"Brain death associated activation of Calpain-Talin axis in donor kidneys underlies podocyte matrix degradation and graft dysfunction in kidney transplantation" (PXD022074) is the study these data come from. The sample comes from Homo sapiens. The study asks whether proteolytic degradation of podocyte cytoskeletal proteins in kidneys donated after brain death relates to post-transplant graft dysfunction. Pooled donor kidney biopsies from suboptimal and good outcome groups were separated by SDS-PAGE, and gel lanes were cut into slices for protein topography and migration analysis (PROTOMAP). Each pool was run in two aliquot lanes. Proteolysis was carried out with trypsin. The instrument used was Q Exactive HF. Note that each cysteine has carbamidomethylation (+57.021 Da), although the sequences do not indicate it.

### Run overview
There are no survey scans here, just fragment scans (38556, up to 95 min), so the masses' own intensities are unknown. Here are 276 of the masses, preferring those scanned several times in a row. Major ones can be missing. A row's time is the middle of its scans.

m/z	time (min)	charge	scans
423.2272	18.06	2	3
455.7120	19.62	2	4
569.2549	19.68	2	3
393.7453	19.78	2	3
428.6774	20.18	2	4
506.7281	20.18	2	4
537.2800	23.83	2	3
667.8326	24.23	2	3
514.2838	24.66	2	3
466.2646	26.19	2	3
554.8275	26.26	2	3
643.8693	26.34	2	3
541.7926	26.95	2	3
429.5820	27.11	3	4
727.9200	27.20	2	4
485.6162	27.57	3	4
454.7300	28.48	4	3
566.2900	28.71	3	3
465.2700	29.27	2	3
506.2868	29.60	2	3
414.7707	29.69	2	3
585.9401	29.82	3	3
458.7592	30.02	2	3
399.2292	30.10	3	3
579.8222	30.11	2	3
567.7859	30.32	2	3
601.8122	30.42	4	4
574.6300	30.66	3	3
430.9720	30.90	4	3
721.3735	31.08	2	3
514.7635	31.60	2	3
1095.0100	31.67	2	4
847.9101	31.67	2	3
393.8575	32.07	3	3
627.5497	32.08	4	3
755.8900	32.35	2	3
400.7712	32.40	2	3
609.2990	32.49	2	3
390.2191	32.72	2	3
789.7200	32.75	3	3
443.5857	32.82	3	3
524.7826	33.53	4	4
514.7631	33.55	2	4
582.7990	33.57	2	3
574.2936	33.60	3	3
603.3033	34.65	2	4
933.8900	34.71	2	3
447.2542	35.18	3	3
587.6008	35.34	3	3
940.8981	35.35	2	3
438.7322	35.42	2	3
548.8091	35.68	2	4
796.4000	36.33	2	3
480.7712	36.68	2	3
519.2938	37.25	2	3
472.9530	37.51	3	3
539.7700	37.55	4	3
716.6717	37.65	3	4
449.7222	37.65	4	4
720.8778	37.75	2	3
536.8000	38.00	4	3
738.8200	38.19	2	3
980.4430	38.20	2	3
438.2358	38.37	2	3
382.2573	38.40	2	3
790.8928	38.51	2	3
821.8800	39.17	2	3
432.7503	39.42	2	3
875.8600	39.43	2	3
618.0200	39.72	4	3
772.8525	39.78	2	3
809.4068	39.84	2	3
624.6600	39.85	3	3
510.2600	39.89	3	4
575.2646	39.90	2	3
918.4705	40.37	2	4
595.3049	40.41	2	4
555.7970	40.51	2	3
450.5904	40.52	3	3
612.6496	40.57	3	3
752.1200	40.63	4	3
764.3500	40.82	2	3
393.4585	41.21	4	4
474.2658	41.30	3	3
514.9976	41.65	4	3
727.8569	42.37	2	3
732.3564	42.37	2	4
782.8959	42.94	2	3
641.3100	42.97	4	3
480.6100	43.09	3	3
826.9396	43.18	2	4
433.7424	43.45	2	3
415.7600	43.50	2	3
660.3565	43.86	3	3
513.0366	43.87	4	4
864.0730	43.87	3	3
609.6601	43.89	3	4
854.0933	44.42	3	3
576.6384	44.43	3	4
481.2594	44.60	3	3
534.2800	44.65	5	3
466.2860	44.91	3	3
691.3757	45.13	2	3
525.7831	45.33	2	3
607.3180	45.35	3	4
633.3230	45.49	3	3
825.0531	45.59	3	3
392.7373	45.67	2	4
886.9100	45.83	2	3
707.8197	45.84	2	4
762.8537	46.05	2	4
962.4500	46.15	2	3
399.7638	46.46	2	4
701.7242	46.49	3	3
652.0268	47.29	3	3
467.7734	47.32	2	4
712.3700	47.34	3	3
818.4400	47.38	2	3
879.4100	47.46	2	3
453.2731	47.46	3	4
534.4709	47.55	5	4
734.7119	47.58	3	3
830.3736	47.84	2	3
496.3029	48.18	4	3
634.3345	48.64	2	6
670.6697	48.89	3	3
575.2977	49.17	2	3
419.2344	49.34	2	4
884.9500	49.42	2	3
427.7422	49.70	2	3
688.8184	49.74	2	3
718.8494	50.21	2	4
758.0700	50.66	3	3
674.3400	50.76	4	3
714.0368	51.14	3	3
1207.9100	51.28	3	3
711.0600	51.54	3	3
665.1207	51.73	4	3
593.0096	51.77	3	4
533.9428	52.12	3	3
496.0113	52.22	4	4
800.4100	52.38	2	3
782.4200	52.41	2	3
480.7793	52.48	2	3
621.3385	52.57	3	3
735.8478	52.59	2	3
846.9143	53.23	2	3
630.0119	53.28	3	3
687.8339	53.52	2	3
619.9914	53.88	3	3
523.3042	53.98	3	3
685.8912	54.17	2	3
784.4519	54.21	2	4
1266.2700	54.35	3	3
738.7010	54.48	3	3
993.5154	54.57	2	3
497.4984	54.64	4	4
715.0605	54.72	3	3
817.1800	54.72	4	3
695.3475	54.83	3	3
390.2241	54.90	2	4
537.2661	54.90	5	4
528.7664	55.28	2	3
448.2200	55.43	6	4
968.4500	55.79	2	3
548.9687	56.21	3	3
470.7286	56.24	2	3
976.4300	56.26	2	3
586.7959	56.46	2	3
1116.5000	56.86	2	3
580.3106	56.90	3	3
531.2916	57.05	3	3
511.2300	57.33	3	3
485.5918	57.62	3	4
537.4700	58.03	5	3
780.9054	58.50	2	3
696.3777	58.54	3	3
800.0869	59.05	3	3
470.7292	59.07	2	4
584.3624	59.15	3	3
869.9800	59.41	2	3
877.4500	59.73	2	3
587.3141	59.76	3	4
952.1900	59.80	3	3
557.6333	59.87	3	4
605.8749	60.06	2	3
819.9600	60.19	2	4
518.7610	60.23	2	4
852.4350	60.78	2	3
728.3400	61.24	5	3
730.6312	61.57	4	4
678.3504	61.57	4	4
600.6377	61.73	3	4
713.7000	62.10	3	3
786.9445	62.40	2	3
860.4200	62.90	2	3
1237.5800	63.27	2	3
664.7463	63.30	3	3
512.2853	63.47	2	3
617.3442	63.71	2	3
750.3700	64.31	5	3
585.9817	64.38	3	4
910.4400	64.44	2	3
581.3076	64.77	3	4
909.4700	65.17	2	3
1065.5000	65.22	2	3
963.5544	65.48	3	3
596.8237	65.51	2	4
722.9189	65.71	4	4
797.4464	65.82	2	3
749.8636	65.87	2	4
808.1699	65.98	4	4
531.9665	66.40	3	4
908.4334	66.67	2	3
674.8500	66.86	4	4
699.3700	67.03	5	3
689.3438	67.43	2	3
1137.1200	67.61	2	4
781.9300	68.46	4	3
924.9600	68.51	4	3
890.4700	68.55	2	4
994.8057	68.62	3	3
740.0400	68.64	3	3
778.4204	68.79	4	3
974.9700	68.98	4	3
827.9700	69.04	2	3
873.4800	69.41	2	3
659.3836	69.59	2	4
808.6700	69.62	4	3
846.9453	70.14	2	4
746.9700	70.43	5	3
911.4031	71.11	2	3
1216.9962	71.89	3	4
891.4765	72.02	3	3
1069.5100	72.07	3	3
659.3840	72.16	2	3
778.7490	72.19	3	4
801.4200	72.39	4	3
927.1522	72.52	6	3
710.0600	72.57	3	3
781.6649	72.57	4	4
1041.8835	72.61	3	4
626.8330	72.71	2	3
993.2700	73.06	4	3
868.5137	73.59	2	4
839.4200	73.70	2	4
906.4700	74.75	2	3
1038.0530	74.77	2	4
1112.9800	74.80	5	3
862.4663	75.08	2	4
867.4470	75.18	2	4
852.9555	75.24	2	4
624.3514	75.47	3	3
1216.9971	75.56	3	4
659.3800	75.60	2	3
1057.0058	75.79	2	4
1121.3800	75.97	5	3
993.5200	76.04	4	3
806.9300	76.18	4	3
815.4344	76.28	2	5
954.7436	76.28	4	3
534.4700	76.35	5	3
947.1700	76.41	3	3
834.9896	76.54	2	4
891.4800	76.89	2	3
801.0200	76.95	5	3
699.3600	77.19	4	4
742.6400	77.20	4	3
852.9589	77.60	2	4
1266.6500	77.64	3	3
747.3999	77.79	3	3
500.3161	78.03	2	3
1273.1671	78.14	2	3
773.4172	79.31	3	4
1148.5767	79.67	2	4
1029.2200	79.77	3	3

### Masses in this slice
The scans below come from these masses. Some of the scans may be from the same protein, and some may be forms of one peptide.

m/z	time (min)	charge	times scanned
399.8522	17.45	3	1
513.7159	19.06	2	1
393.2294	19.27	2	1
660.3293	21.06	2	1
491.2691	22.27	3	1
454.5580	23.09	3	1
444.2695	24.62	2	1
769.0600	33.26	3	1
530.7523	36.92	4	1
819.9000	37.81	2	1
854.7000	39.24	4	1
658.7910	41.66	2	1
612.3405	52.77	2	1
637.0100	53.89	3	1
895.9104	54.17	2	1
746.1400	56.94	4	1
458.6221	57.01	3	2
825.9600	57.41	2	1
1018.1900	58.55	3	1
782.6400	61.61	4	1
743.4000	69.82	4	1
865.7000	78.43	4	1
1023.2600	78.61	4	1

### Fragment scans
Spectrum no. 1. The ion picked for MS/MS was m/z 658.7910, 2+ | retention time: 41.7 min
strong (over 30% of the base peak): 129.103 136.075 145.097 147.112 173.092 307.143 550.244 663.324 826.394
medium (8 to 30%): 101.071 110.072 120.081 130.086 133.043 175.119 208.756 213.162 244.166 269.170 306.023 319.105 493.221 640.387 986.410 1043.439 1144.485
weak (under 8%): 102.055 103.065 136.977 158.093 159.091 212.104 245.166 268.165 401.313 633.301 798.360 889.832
Peptide candidates: {"TATGCYIGWCK": "99%"}
Protein: MICOS complex subunit MIC27 (APOOL, Q6UXV4)
Assigned peaks:
  147.11 y1
  307.14 y2
  493.22 y3
  550.24 y4
  663.32 y5
  826.39 y6
  986.41 y7
  1043.44 y8
  1144.49 y9
  173.09 b2
  129.10 y1-18
  130.09 y1-17
  145.10 a2
  319.11 internal-TGC
  133.04 C(cam) immonium
  136.08 Y immonium
  159.09 W immonium

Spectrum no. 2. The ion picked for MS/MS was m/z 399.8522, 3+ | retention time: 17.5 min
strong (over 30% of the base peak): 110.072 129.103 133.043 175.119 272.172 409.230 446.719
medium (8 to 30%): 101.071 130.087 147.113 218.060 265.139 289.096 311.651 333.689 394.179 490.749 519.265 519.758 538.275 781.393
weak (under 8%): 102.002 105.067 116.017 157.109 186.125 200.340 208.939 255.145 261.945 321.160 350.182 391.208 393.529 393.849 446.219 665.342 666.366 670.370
Peptide candidates: {"CGAQDKEHPR": "99%"}
Protein: Methylthioribulose-1-phosphate dehydratase (APIP, Q96GX9)
Assigned peaks:
  175.12 y1
  272.17 y2
  409.23 y3
  538.28 y4
  666.37 y5
  333.69 y5^2+
  781.39 y6
  391.21 y6^2+
  490.75 y8^2+
  519.27 y9^2+
  218.06 b2
  289.10 b3
  157.11 y1-18
  255.15 y2-17
  446.22 y7-18^2+
  446.72 y7-17^2+
  133.04 a1
  393.85 precursor-18^3+
  394.18 precursor-17^3+
  101.07 Q immonium
  110.07 H immonium

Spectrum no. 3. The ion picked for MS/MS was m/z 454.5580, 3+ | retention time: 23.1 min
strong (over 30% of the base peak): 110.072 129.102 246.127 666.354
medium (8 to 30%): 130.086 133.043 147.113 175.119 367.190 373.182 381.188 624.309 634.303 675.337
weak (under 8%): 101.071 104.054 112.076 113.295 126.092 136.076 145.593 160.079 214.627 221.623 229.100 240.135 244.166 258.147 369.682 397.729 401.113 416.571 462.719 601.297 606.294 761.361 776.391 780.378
Peptide candidates: {"(ac)-RSSPPGHYYQK": "80%"}
Protein: OCIA domain-containing protein 1 (OCIAD1, Q9NX40), if the peptide is right
Assigned peaks:
  147.11 y1
  601.30 y4
  369.68 y5^2+
  373.18 b3
  624.31 b6
  761.36 b7
  381.19 b7^2+
  462.72 b8^2+
  129.10 y1-18
  130.09 y1-17
  258.15 y2-17
  606.29 b6-18
  101.07 Q immonium
  110.07 H immonium
  136.08 Y immonium

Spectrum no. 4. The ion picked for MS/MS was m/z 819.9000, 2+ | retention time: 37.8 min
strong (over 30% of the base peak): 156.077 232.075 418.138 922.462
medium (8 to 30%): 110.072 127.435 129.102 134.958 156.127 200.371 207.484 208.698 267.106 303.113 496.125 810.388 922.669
Peptide candidates: {"CAADVKAPLEVAQEH at M+1": "90%"}
Protein: Pyridoxal phosphate homeostasis protein (PLPBP, O94903)
Assigned peaks:
  156.08 y1
  922.46 y8
  232.08 b2
  303.11 b3
  418.14 b4
  267.11 y2-18
  810.39 precursor-18^2+
  110.07 H immonium

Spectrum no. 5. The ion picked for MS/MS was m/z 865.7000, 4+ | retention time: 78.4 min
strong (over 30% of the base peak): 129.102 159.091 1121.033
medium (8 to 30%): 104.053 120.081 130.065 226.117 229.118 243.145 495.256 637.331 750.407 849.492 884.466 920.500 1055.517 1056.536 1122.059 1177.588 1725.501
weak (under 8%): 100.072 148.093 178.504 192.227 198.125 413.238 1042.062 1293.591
Peptide candidates: {"AKDLVELDPEVEGTKPSATEMIWAVLAAFNKS": "90%"}
Protein: Golgi phosphoprotein 3-like (GOLPH3L, Q9H4A5)
Assigned peaks:
  495.26 y4
  637.33 y6
  750.41 y7
  849.49 y8
  920.50 y9
  884.47 b8
  1055.52 b20^2+
  1121.03 b21^2+
  1177.59 b22^2+
  229.12 internal-DL
  243.15 internal-NK
  104.05 M immonium
  120.08 F immonium
  159.09 W immonium

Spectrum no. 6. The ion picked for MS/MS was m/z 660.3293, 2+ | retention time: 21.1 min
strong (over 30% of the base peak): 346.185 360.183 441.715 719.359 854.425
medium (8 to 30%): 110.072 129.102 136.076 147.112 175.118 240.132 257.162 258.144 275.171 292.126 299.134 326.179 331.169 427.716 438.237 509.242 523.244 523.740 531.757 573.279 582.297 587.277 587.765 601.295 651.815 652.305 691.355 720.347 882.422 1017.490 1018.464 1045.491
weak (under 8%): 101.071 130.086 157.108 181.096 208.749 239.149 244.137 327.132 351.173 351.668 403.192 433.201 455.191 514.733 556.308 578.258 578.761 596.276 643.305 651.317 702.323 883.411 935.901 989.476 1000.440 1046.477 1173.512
Peptide candidates: {"RSSPPGHYYQK": "99%"}
Protein: OCIA domain-containing protein 1 (OCIAD1, Q9NX40)
Assigned peaks:
  147.11 y1
  275.17 y2
  438.24 y3
  601.30 y4
  989.48 y8
  244.14 b2
  331.17 b3
  582.30 b6
  719.36 b7
  360.18 b7^2+
  882.42 b8
  441.72 b8^2+
  1045.49 b9
  523.24 b9^2+
  587.28 b10^2+
  129.10 y1-18
  130.09 y1-17
  257.16 y2-18
  258.14 y2-17
  573.28 y10-18^2+
  702.32 b7-17
  351.17 b7-18^2+
  351.67 b7-17^2+
  433.20 b8-17^2+
  514.73 b9-17^2+
  578.76 b10-17^2+
  854.43 a8
  1017.49 a9
  651.32 precursor-18^2+
  651.82 precursor-17^2+
  292.13 internal-YQ
  327.13 internal-YY
  455.19 internal-YYQ
  101.07 Q immonium
  110.07 H immonium
  136.08 Y immonium

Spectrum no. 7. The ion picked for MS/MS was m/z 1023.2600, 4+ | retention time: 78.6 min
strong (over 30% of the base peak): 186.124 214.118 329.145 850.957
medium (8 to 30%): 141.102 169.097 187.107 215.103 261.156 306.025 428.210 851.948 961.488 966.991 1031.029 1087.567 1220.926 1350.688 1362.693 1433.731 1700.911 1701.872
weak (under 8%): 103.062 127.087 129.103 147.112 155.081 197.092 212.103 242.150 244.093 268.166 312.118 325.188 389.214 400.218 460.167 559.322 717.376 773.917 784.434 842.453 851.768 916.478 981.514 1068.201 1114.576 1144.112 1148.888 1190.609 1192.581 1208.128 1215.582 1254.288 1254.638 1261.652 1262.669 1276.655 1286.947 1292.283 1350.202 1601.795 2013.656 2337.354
Peptide candidates: {"NVDVSENEMEEIFHQILQTMPGIATFSSRPQAVQGGK at M+2": "90%", "NVDVSEN(deam)EMEEIFHQILQTMPGIATFSSRPQAVQGGK at M+1": "10%"}
Protein: Translation initiation factor IF-3, mitochondrial (MTIF3, Q9H2K0)
Assigned peaks (first sequence):
  147.11 y1
  261.16 y3
  389.21 y4
  559.32 y6
  784.43 y8
  1114.58 y11
  1261.65 y12
  1362.69 y13
  1433.73 y14
  717.38 y14^2+
  773.92 y15^2+
  1700.91 y17
  850.96 y17^2+
  916.48 y18^2+
  966.99 y19^2+
  1031.03 y20^2+
  1087.57 y21^2+
  1144.11 y22^2+
  1208.13 y23^2+
  1276.66 y24^2+
  1350.20 y25^2+
  1148.89 y31^3+
  1220.93 y33^3+
  1292.28 y35^3+
  214.12 b2
  329.15 b3
  428.21 b4
  129.10 y1-18
  187.11 y2-17
  842.45 y17-17^2+
  197.09 b2-17
  312.12 b3-17
  186.12 a2
  400.22 a4
  127.09 internal-PG-28
  155.08 internal-PG
  215.10 internal-VD
  242.15 internal-QI
  244.09 internal-EN
  268.17 internal-PGI
  460.17 internal-SENE

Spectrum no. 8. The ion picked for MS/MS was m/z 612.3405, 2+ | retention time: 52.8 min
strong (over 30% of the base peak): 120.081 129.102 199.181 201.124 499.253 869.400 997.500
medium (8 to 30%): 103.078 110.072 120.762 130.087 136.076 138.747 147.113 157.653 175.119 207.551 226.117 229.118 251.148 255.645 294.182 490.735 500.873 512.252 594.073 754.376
Peptide candidates: {"LIKDLESMFK": "99%"}
Protein: EF-hand domain-containing protein D1 (EFHD1, Q9BUP0)
Assigned peaks:
  147.11 y1
  294.18 y2
  512.25 y4
  754.38 y6
  869.40 y7
  997.50 y8
  499.25 y8^2+
  129.10 y1-18
  130.09 y1-17
  490.74 y8-17^2+
  199.18 a2
  201.12 internal-DL-28
  229.12 internal-DL
  120.08 F immonium

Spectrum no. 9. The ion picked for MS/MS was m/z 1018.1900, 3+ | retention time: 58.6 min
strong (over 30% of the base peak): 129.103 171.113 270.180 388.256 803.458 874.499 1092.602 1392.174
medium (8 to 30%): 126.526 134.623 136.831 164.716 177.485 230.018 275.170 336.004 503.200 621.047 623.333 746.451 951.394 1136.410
Peptide candidates: {"VAVFTENASEVKIAEEN(deam)GAAFAGGTSLIQK": "65%", "VAVFTEN(deam)ASEVKIAEENGAAFAGGTSLIQK": "15%", "VAVFTENASEVKIAEENGAAFAGGTSLIQK at M+1": "10%"}
Protein: Large ribosomal subunit protein uL1m (MRPL1, Q9BYD6)
Assigned peaks (first sequence):
  275.17 y2
  388.26 y3
  746.45 y7
  803.46 y8
  874.50 y9
  1092.60 y11
  1392.17 y27^2+
  171.11 b2
  270.18 b3
  129.10 y1-18

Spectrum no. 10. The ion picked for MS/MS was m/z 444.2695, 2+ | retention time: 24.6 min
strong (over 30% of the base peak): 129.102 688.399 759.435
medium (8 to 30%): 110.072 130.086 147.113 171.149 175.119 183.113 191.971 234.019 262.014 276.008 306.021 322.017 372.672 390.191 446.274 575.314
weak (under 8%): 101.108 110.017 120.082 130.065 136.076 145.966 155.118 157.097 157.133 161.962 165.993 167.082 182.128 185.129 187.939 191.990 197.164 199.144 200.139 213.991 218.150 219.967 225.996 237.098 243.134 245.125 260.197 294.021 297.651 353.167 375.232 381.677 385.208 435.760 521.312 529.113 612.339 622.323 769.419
Peptide candidates: {"KALEAISR": "99%"}
Protein: Medium-chain acyl-CoA ligase ACSF2, mitochondrial (ACSF2, Q96CM8)
Assigned peaks:
  175.12 y1
  375.23 y3
  446.27 y4
  575.31 y5
  688.40 y6
  759.44 y7
  200.14 b2
  245.13 y2-17
  182.13 b2-18
  183.11 b2-17
  101.11 a1
  435.76 precursor-17^2+
  385.21 internal-ALEA

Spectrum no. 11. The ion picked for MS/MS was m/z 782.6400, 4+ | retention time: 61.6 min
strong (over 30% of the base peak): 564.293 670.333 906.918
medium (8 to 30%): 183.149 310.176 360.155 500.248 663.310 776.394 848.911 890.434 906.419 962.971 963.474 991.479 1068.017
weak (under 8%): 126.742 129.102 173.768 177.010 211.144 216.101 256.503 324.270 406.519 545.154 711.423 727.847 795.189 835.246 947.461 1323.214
Peptide candidates: {"RLDDYLNTPLLDEIDPDSAEEPPVSRR at M+2": "90%"}
Protein: Chloride intracellular channel protein 2 (CLIC2, O15247)
Assigned peaks:
  711.42 y6
  564.29 y10^2+
  670.33 y12^2+
  727.85 y13^2+
  848.91 y15^2+
  906.42 y16^2+
  962.97 y17^2+
  1068.02 y19^2+
  500.25 b4
  663.31 b5
  776.39 b6
  890.43 b7
  991.48 b8
  183.15 internal-PL-28
  211.14 internal-PL
  906.92 y16^2+ 13C
  963.47 y17^2+ 13C

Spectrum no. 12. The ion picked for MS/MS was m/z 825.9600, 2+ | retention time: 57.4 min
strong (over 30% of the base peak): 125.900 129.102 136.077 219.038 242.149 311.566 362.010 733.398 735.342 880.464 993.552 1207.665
Peptide candidates: {"AAVMATLLFPGREFK": "90%"}
Protein: Methylthioribulose-1-phosphate dehydratase (APIP, Q96GX9)
Assigned peaks:
  733.40 y6
  880.46 y7
  993.55 y8
  1207.67 y10
  242.15 b3
  129.10 y1-18

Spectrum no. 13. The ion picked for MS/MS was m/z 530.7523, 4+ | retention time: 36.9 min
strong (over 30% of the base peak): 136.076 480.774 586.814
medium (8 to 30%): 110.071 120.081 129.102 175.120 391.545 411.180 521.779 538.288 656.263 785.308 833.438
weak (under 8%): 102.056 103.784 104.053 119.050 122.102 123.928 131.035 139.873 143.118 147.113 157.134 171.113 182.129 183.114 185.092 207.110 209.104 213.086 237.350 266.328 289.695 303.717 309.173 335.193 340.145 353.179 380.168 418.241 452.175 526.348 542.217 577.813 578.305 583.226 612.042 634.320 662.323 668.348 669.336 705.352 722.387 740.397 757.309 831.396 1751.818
Peptide candidates: {"MAHAMNEYPDSCAVLVRR": "99%"}
Protein: Methylthioribulose-1-phosphate dehydratase (APIP, Q96GX9)
Assigned peaks:
  175.12 y1
  480.77 y8^2+
  538.29 y9^2+
  586.81 y10^2+
  391.55 y10^3+
  668.35 y11^2+
  340.15 b3
  411.18 b4
  542.22 b5
  656.26 b6
  785.31 b7
  526.35 y4-17
  577.81 y10-18^2+
  578.31 y10-17^2+
  757.31 a7
  143.12 internal-AV-28
  171.11 internal-AV
  185.09 internal-PD-28
  209.10 internal-AH
  213.09 internal-PD
  102.06 E immonium
  104.05 M immonium
  110.07 H immonium
  136.08 Y immonium

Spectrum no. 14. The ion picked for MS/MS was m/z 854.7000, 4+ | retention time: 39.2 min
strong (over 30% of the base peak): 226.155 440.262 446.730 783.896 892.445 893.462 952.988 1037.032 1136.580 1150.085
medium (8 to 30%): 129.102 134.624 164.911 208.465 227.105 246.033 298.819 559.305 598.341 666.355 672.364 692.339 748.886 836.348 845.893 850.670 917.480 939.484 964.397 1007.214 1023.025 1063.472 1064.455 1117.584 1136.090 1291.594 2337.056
Peptide candidates: {"LRREEAEESGPQLAPLGAPAPEPKPEPEPPAR": "90%"}
Protein: EF-hand domain-containing protein D1 (EFHD1, Q9BUP0)
Assigned peaks:
  440.26 y4
  666.36 y6
  892.45 y8
  446.73 y8^2+
  1117.58 y10
  559.31 y10^2+
  672.36 y12^2+
  783.90 b14^2+
  917.48 b17^2+
  952.99 b18^2+
  1037.03 b20^2+
  1150.09 b22^2+
  226.16 internal-PK

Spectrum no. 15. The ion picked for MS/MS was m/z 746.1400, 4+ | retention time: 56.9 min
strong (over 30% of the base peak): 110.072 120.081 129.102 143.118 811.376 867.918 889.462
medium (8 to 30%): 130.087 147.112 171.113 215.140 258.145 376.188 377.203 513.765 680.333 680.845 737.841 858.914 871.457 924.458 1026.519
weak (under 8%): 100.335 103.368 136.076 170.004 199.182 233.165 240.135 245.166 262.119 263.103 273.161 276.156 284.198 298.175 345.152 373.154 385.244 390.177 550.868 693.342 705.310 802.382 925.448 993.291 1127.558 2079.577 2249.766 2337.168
Peptide candidates: {"GILTTEKQNFLLFDMTTHPVTNTTEK at M+2": "90%", "GILTTEKQN(deam)FLLFDMTTHPVTNTTEK at M+1": "5%"}
Protein: Golgi phosphoprotein 3-like (GOLPH3L, Q9H4A5)
Assigned peaks (first sequence):
  147.11 y1
  276.16 y2
  377.20 y3
  693.34 y6
  889.46 y8
  1026.52 y9
  513.77 y9^2+
  1127.56 y10
  680.33 y12^2+
  737.84 y13^2+
  811.38 y14^2+
  867.92 y15^2+
  924.46 y16^2+
  171.11 b2
  284.20 b3
  385.24 b4
  129.10 y1-18
  130.09 y1-17
  258.15 y2-18
  871.46 y8-18
  802.38 y14-18^2+
  858.91 y15-18^2+
  143.12 a2
  215.14 internal-LT
  262.12 internal-NF
  263.10 internal-FD
  298.18 internal-PVT
  376.19 internal-LFD
  390.18 internal-QNF
  110.07 H immonium
  120.08 F immonium

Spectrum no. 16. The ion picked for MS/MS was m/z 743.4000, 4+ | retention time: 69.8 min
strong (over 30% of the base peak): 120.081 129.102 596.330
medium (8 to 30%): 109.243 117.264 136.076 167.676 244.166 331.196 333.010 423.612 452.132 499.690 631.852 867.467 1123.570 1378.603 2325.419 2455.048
Peptide candidates: {"TDFIKIEEFLEQTLAPPRYPHLSPK at M+1": "90%"}
Protein: Chloride intracellular channel protein 2 (CLIC2, O15247)
Assigned peaks:
  244.17 y2
  331.20 y3
  596.33 y10^2+
  631.85 y11^2+
  867.47 y15^2+
  1123.57 b9
  129.10 y1-18
  120.08 F immonium
  136.08 Y immonium

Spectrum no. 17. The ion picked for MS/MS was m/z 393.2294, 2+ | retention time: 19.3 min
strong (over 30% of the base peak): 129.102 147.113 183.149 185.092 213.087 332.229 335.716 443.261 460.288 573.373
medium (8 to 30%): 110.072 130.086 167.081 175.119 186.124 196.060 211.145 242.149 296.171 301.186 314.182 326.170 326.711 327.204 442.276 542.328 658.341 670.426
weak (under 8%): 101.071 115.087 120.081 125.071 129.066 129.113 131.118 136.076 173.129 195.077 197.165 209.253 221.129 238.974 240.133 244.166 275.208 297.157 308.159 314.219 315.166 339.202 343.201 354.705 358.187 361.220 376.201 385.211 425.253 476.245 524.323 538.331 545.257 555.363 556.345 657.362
Peptide candidates: {"DPLQGKK": "99%"}
Protein: Isoform 1 of Four and a half LIM domains protein 1 (FHL1, Q13642-1) (or a close relative)
Assigned peaks:
  147.11 y1
  275.21 y2
  332.23 y3
  460.29 y4
  573.37 y5
  670.43 y6
  335.72 y6^2+
  213.09 b2
  326.17 b3
  129.10 y1-18
  130.09 y1-17
  314.22 y3-18
  442.28 y4-18
  443.26 y4-17
  556.35 y5-17
  327.20 y6-17^2+
  195.08 b2-18
  308.16 b3-18
  185.09 a2
  183.15 internal-PL-28
  186.12 internal-GK
  211.15 internal-PL
  242.15 internal-LQ
  314.18 internal-QGK
  339.20 internal-PLQ
  524.32 internal-PLQGK
  101.07 Q immonium

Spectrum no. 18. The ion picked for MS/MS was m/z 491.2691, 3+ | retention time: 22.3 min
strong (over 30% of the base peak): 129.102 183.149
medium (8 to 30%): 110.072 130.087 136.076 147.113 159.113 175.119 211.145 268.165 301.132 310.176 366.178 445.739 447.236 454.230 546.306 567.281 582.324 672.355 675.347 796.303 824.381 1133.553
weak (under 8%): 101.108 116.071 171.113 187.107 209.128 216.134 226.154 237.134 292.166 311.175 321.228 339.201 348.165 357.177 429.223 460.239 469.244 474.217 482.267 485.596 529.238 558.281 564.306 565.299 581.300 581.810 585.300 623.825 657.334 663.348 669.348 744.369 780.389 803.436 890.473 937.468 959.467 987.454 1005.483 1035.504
Peptide candidates: {"KPIGADSKEVHYK": "99%"}
Protein: Isoform 1 of Four and a half LIM domains protein 1 (FHL1, Q13642-1) (or a close relative)
Assigned peaks:
  147.11 y1
  310.18 y2
  447.24 y3
  546.31 y4
  675.35 y5
  803.44 y6
  890.47 y7
  445.74 y7^2+
  1005.48 y8
  1133.55 y10
  567.28 y10^2+
  623.83 y11^2+
  672.36 y12^2+
  226.15 b2
  582.32 b6
  669.35 b7
  581.81 b11^2+
  663.35 b12^2+
  129.10 y1-18
  130.09 y1-17
  292.17 y2-18
  429.22 y3-18
  657.33 y5-18
  558.28 y10-18^2+
  209.13 b2-17
  321.23 b3-18
  564.31 b6-18
  565.30 b6-17
  101.11 a1
  485.60 precursor-17^3+
  171.11 internal-IG
  183.15 internal-PI-28
  211.15 internal-PI
  216.13 internal-SK
  237.13 internal-VH
  268.17 internal-PIG
  301.13 internal-HY
  339.20 internal-PIGA
  348.17 internal-EVH-18
  357.18 internal-IGAD
  366.18 internal-EVH
  454.23 internal-PIGAD
  529.24 internal-EVHY
  110.07 H immonium
  136.08 Y immonium

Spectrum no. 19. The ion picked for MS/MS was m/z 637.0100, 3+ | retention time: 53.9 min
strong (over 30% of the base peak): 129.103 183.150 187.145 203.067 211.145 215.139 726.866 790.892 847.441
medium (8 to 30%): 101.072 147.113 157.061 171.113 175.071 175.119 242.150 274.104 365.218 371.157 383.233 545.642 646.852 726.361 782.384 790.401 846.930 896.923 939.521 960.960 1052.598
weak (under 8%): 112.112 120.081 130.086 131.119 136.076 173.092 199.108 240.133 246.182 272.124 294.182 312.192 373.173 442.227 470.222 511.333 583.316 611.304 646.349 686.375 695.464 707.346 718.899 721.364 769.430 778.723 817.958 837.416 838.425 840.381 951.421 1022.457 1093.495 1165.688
Peptide candidates: {"SDAPTGDVLLDEALKHVK at M+1": "99%"}
Protein: Golgi phosphoprotein 3 (GOLPH3, Q9H4A6)
Assigned peaks:
  147.11 y1
  246.18 y2
  383.23 y3
  511.33 y4
  695.46 y6
  939.52 y8
  1052.60 y9
  1165.69 y10
  718.90 y13^2+
  769.43 y14^2+
  817.96 y15^2+
  545.64 y15^3+
  203.07 b2
  274.10 b3
  371.16 b4
  129.10 y1-18
  130.09 y1-17
  175.07 a2
  272.12 internal-GDV
  373.17 internal-TGDV
  470.22 internal-PTGDV

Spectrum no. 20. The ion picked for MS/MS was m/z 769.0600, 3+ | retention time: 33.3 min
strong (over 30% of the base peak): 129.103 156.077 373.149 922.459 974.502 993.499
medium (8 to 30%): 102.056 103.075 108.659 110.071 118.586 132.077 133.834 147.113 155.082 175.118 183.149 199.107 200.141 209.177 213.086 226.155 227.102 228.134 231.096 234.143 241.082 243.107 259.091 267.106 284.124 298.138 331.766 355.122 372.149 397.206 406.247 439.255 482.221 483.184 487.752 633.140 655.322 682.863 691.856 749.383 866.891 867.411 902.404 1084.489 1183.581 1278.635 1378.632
Peptide candidates: {"KPTPDKCAADVKAPLEVAQEH at M+1": "90%"}
Protein: Pyridoxal phosphate homeostasis protein (PLPBP, O94903)
Assigned peaks:
  156.08 y1
  922.46 y8
  993.50 y9
  226.16 b2
  1183.58 b11
  691.86 b13^2+
  267.11 y2-18
  406.25 b4-18
  439.26 internal-PLEV
  102.06 E immonium
  110.07 H immonium

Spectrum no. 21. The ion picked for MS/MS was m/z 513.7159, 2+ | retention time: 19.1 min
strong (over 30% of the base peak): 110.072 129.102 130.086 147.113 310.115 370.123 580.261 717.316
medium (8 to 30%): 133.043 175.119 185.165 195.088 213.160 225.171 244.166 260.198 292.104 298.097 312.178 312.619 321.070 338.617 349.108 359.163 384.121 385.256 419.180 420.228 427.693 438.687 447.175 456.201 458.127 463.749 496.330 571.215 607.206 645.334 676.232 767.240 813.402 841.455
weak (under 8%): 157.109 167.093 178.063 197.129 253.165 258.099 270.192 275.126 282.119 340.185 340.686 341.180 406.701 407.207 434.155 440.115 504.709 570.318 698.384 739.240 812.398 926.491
Peptide candidates: {"DGHHCCLK": "99%"}
Protein: Isoform 1 of Four and a half LIM domains protein 1 (FHL1, Q13642-1) (or a close relative)
Assigned peaks:
  147.11 y1
  260.20 y2
  420.23 y3
  580.26 y4
  717.32 y5
  359.16 y5^2+
  427.69 y6^2+
  456.20 y7^2+
  310.12 b3
  447.18 b4
  607.21 b5
  767.24 b6
  384.12 b6^2+
  129.10 y1-18
  130.09 y1-17
  419.18 y6-17^2+
  292.10 b3-18
  282.12 a3
  739.24 a6
  504.71 precursor-18^2+
  167.09 internal-GH-28
  195.09 internal-GH
  275.13 internal-HH
  298.10 internal-HC
  321.07 internal-CC
  434.16 internal-CCL
  458.13 internal-HCC
  571.22 internal-HCCL
  110.07 H immonium
  133.04 C(cam) immonium

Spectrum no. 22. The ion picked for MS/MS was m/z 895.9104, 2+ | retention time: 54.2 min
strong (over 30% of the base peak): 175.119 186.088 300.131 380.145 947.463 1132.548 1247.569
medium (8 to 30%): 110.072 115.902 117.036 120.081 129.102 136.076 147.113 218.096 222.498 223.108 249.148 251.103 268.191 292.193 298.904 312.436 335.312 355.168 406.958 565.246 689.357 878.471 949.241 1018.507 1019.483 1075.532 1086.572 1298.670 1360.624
Peptide candidates: {"GQNMLDGGAPFYTTYR": "99%"}
Protein: Alpha-methylacyl-CoA racemase (AMACR, Q9UHK6)
Assigned peaks:
  175.12 y1
  947.46 y7
  1018.51 y8
  1075.53 y9
  1132.55 y10
  1247.57 y11
  186.09 b2
  300.13 b3
  120.08 F immonium
  136.08 Y immonium

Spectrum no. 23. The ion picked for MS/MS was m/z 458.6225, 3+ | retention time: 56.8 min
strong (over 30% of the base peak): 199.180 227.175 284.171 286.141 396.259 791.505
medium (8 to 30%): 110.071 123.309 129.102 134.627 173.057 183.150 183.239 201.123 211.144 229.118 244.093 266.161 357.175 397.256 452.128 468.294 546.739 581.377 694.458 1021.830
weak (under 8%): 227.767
Peptide candidates: {"LLLDGAPLIAIHK": "99%"}
Protein: Haloacid dehalogenase-like hydrolase domain-containing protein 2 (HDHD2, Q9H0R4)
Assigned peaks:
  284.17 y2
  397.26 y3
  468.29 y4
  581.38 y5
  694.46 y6
  791.51 y7
  396.26 y7^2+
  227.18 b2
  129.10 y1-18
  266.16 y2-18
  199.18 a2
  173.06 internal-DG
  183.15 internal-PL-28
  201.12 internal-LD-28
  211.14 internal-PL
  229.12 internal-LD
  244.09 internal-DGA
  286.14 internal-LDG
  357.18 internal-LDGA
  110.07 H immonium

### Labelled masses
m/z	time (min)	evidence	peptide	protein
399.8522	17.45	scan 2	CGAQDKEHPR	APIP
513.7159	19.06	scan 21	DGHHCCLK	FHL1 (or a close relative)
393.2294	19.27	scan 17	DPLQGKK	FHL1 (or a close relative)
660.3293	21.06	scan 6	RSSPPGHYYQK	OCIAD1
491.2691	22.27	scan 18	KPIGADSKEVHYK	FHL1 (or a close relative)
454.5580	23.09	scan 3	(ac)-RSSPPGHYYQK (uncertain)	OCIAD1, if the peptide is right
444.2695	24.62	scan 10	KALEAISR	ACSF2
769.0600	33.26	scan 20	KPTPDKCAADVKAPLEVAQEH at M+1	PLPBP
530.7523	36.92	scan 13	MAHAMNEYPDSCAVLVRR	APIP
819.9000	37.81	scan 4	CAADVKAPLEVAQEH at M+1	PLPBP
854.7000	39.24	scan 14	LRREEAEESGPQLAPLGAPAPEPKPEPEPPAR	EFHD1
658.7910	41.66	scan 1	TATGCYIGWCK	APOOL
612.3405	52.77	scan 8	LIKDLESMFK	EFHD1
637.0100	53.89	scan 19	SDAPTGDVLLDEALKHVK at M+1	GOLPH3
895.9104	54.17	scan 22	GQNMLDGGAPFYTTYR	AMACR
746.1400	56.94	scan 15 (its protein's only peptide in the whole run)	GILTTEKQNFLLFDMTTHPVTNTTEK at M+2	GOLPH3L (rests on one peptide)
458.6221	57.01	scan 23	LLLDGAPLIAIHK	HDHD2
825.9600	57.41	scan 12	AAVMATLLFPGREFK	APIP
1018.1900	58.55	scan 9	VAVFTENASEVKIAEEN(deam)GAAFAGGTSLIQK (uncertain)	MRPL1
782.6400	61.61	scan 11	RLDDYLNTPLLDEIDPDSAEEPPVSRR at M+2	CLIC2
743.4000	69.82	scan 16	TDFIKIEEFLEQTLAPPRYPHLSPK at M+1	CLIC2
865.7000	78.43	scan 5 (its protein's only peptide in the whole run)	AKDLVELDPEVEGTKPSATEMIWAVLAAFNKS	GOLPH3L (rests on one peptide)
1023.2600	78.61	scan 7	NVDVSENEMEEIFHQILQTMPGIATFSSRPQAVQGGK at M+2	MTIF3

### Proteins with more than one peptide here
- Scans 2, 12 and 13: 3 peptides of Methylthioribulose-1-phosphate dehydratase (APIP, Q96GX9). These scans cover residues 16-25, 120-134 and 177-194 of its 242 residues.
- Scans 4 and 20: 2 peptides of Pyridoxal phosphate homeostasis protein (PLPBP, O94903). These scans cover residues 255-275 of its 275 residues.
- Scans 5 and 15: 2 peptides of Golgi phosphoprotein 3-like (GOLPH3L, Q9H4A5). These scans cover residues 171-196 and 254-285 of its 285 residues.
- Scans 8 and 14: 2 peptides of EF-hand domain-containing protein D1 (EFHD1, Q9BUP0). These scans cover residues 14-45 and 91-100 of its 239 residues.
- Scans 11 and 16: 2 peptides of Chloride intracellular channel protein 2 (CLIC2, O15247). These scans cover residues 81-105 and 145-171 of its 247 residues.
- Scans 17, 18 and 21: 3 peptides of Isoform 1 of Four and a half LIM domains protein 1 (FHL1, Q13642-1). These scans cover residues 12-18, 23-30 and 45-57 of its 280 residues. Each could also come from a close relative.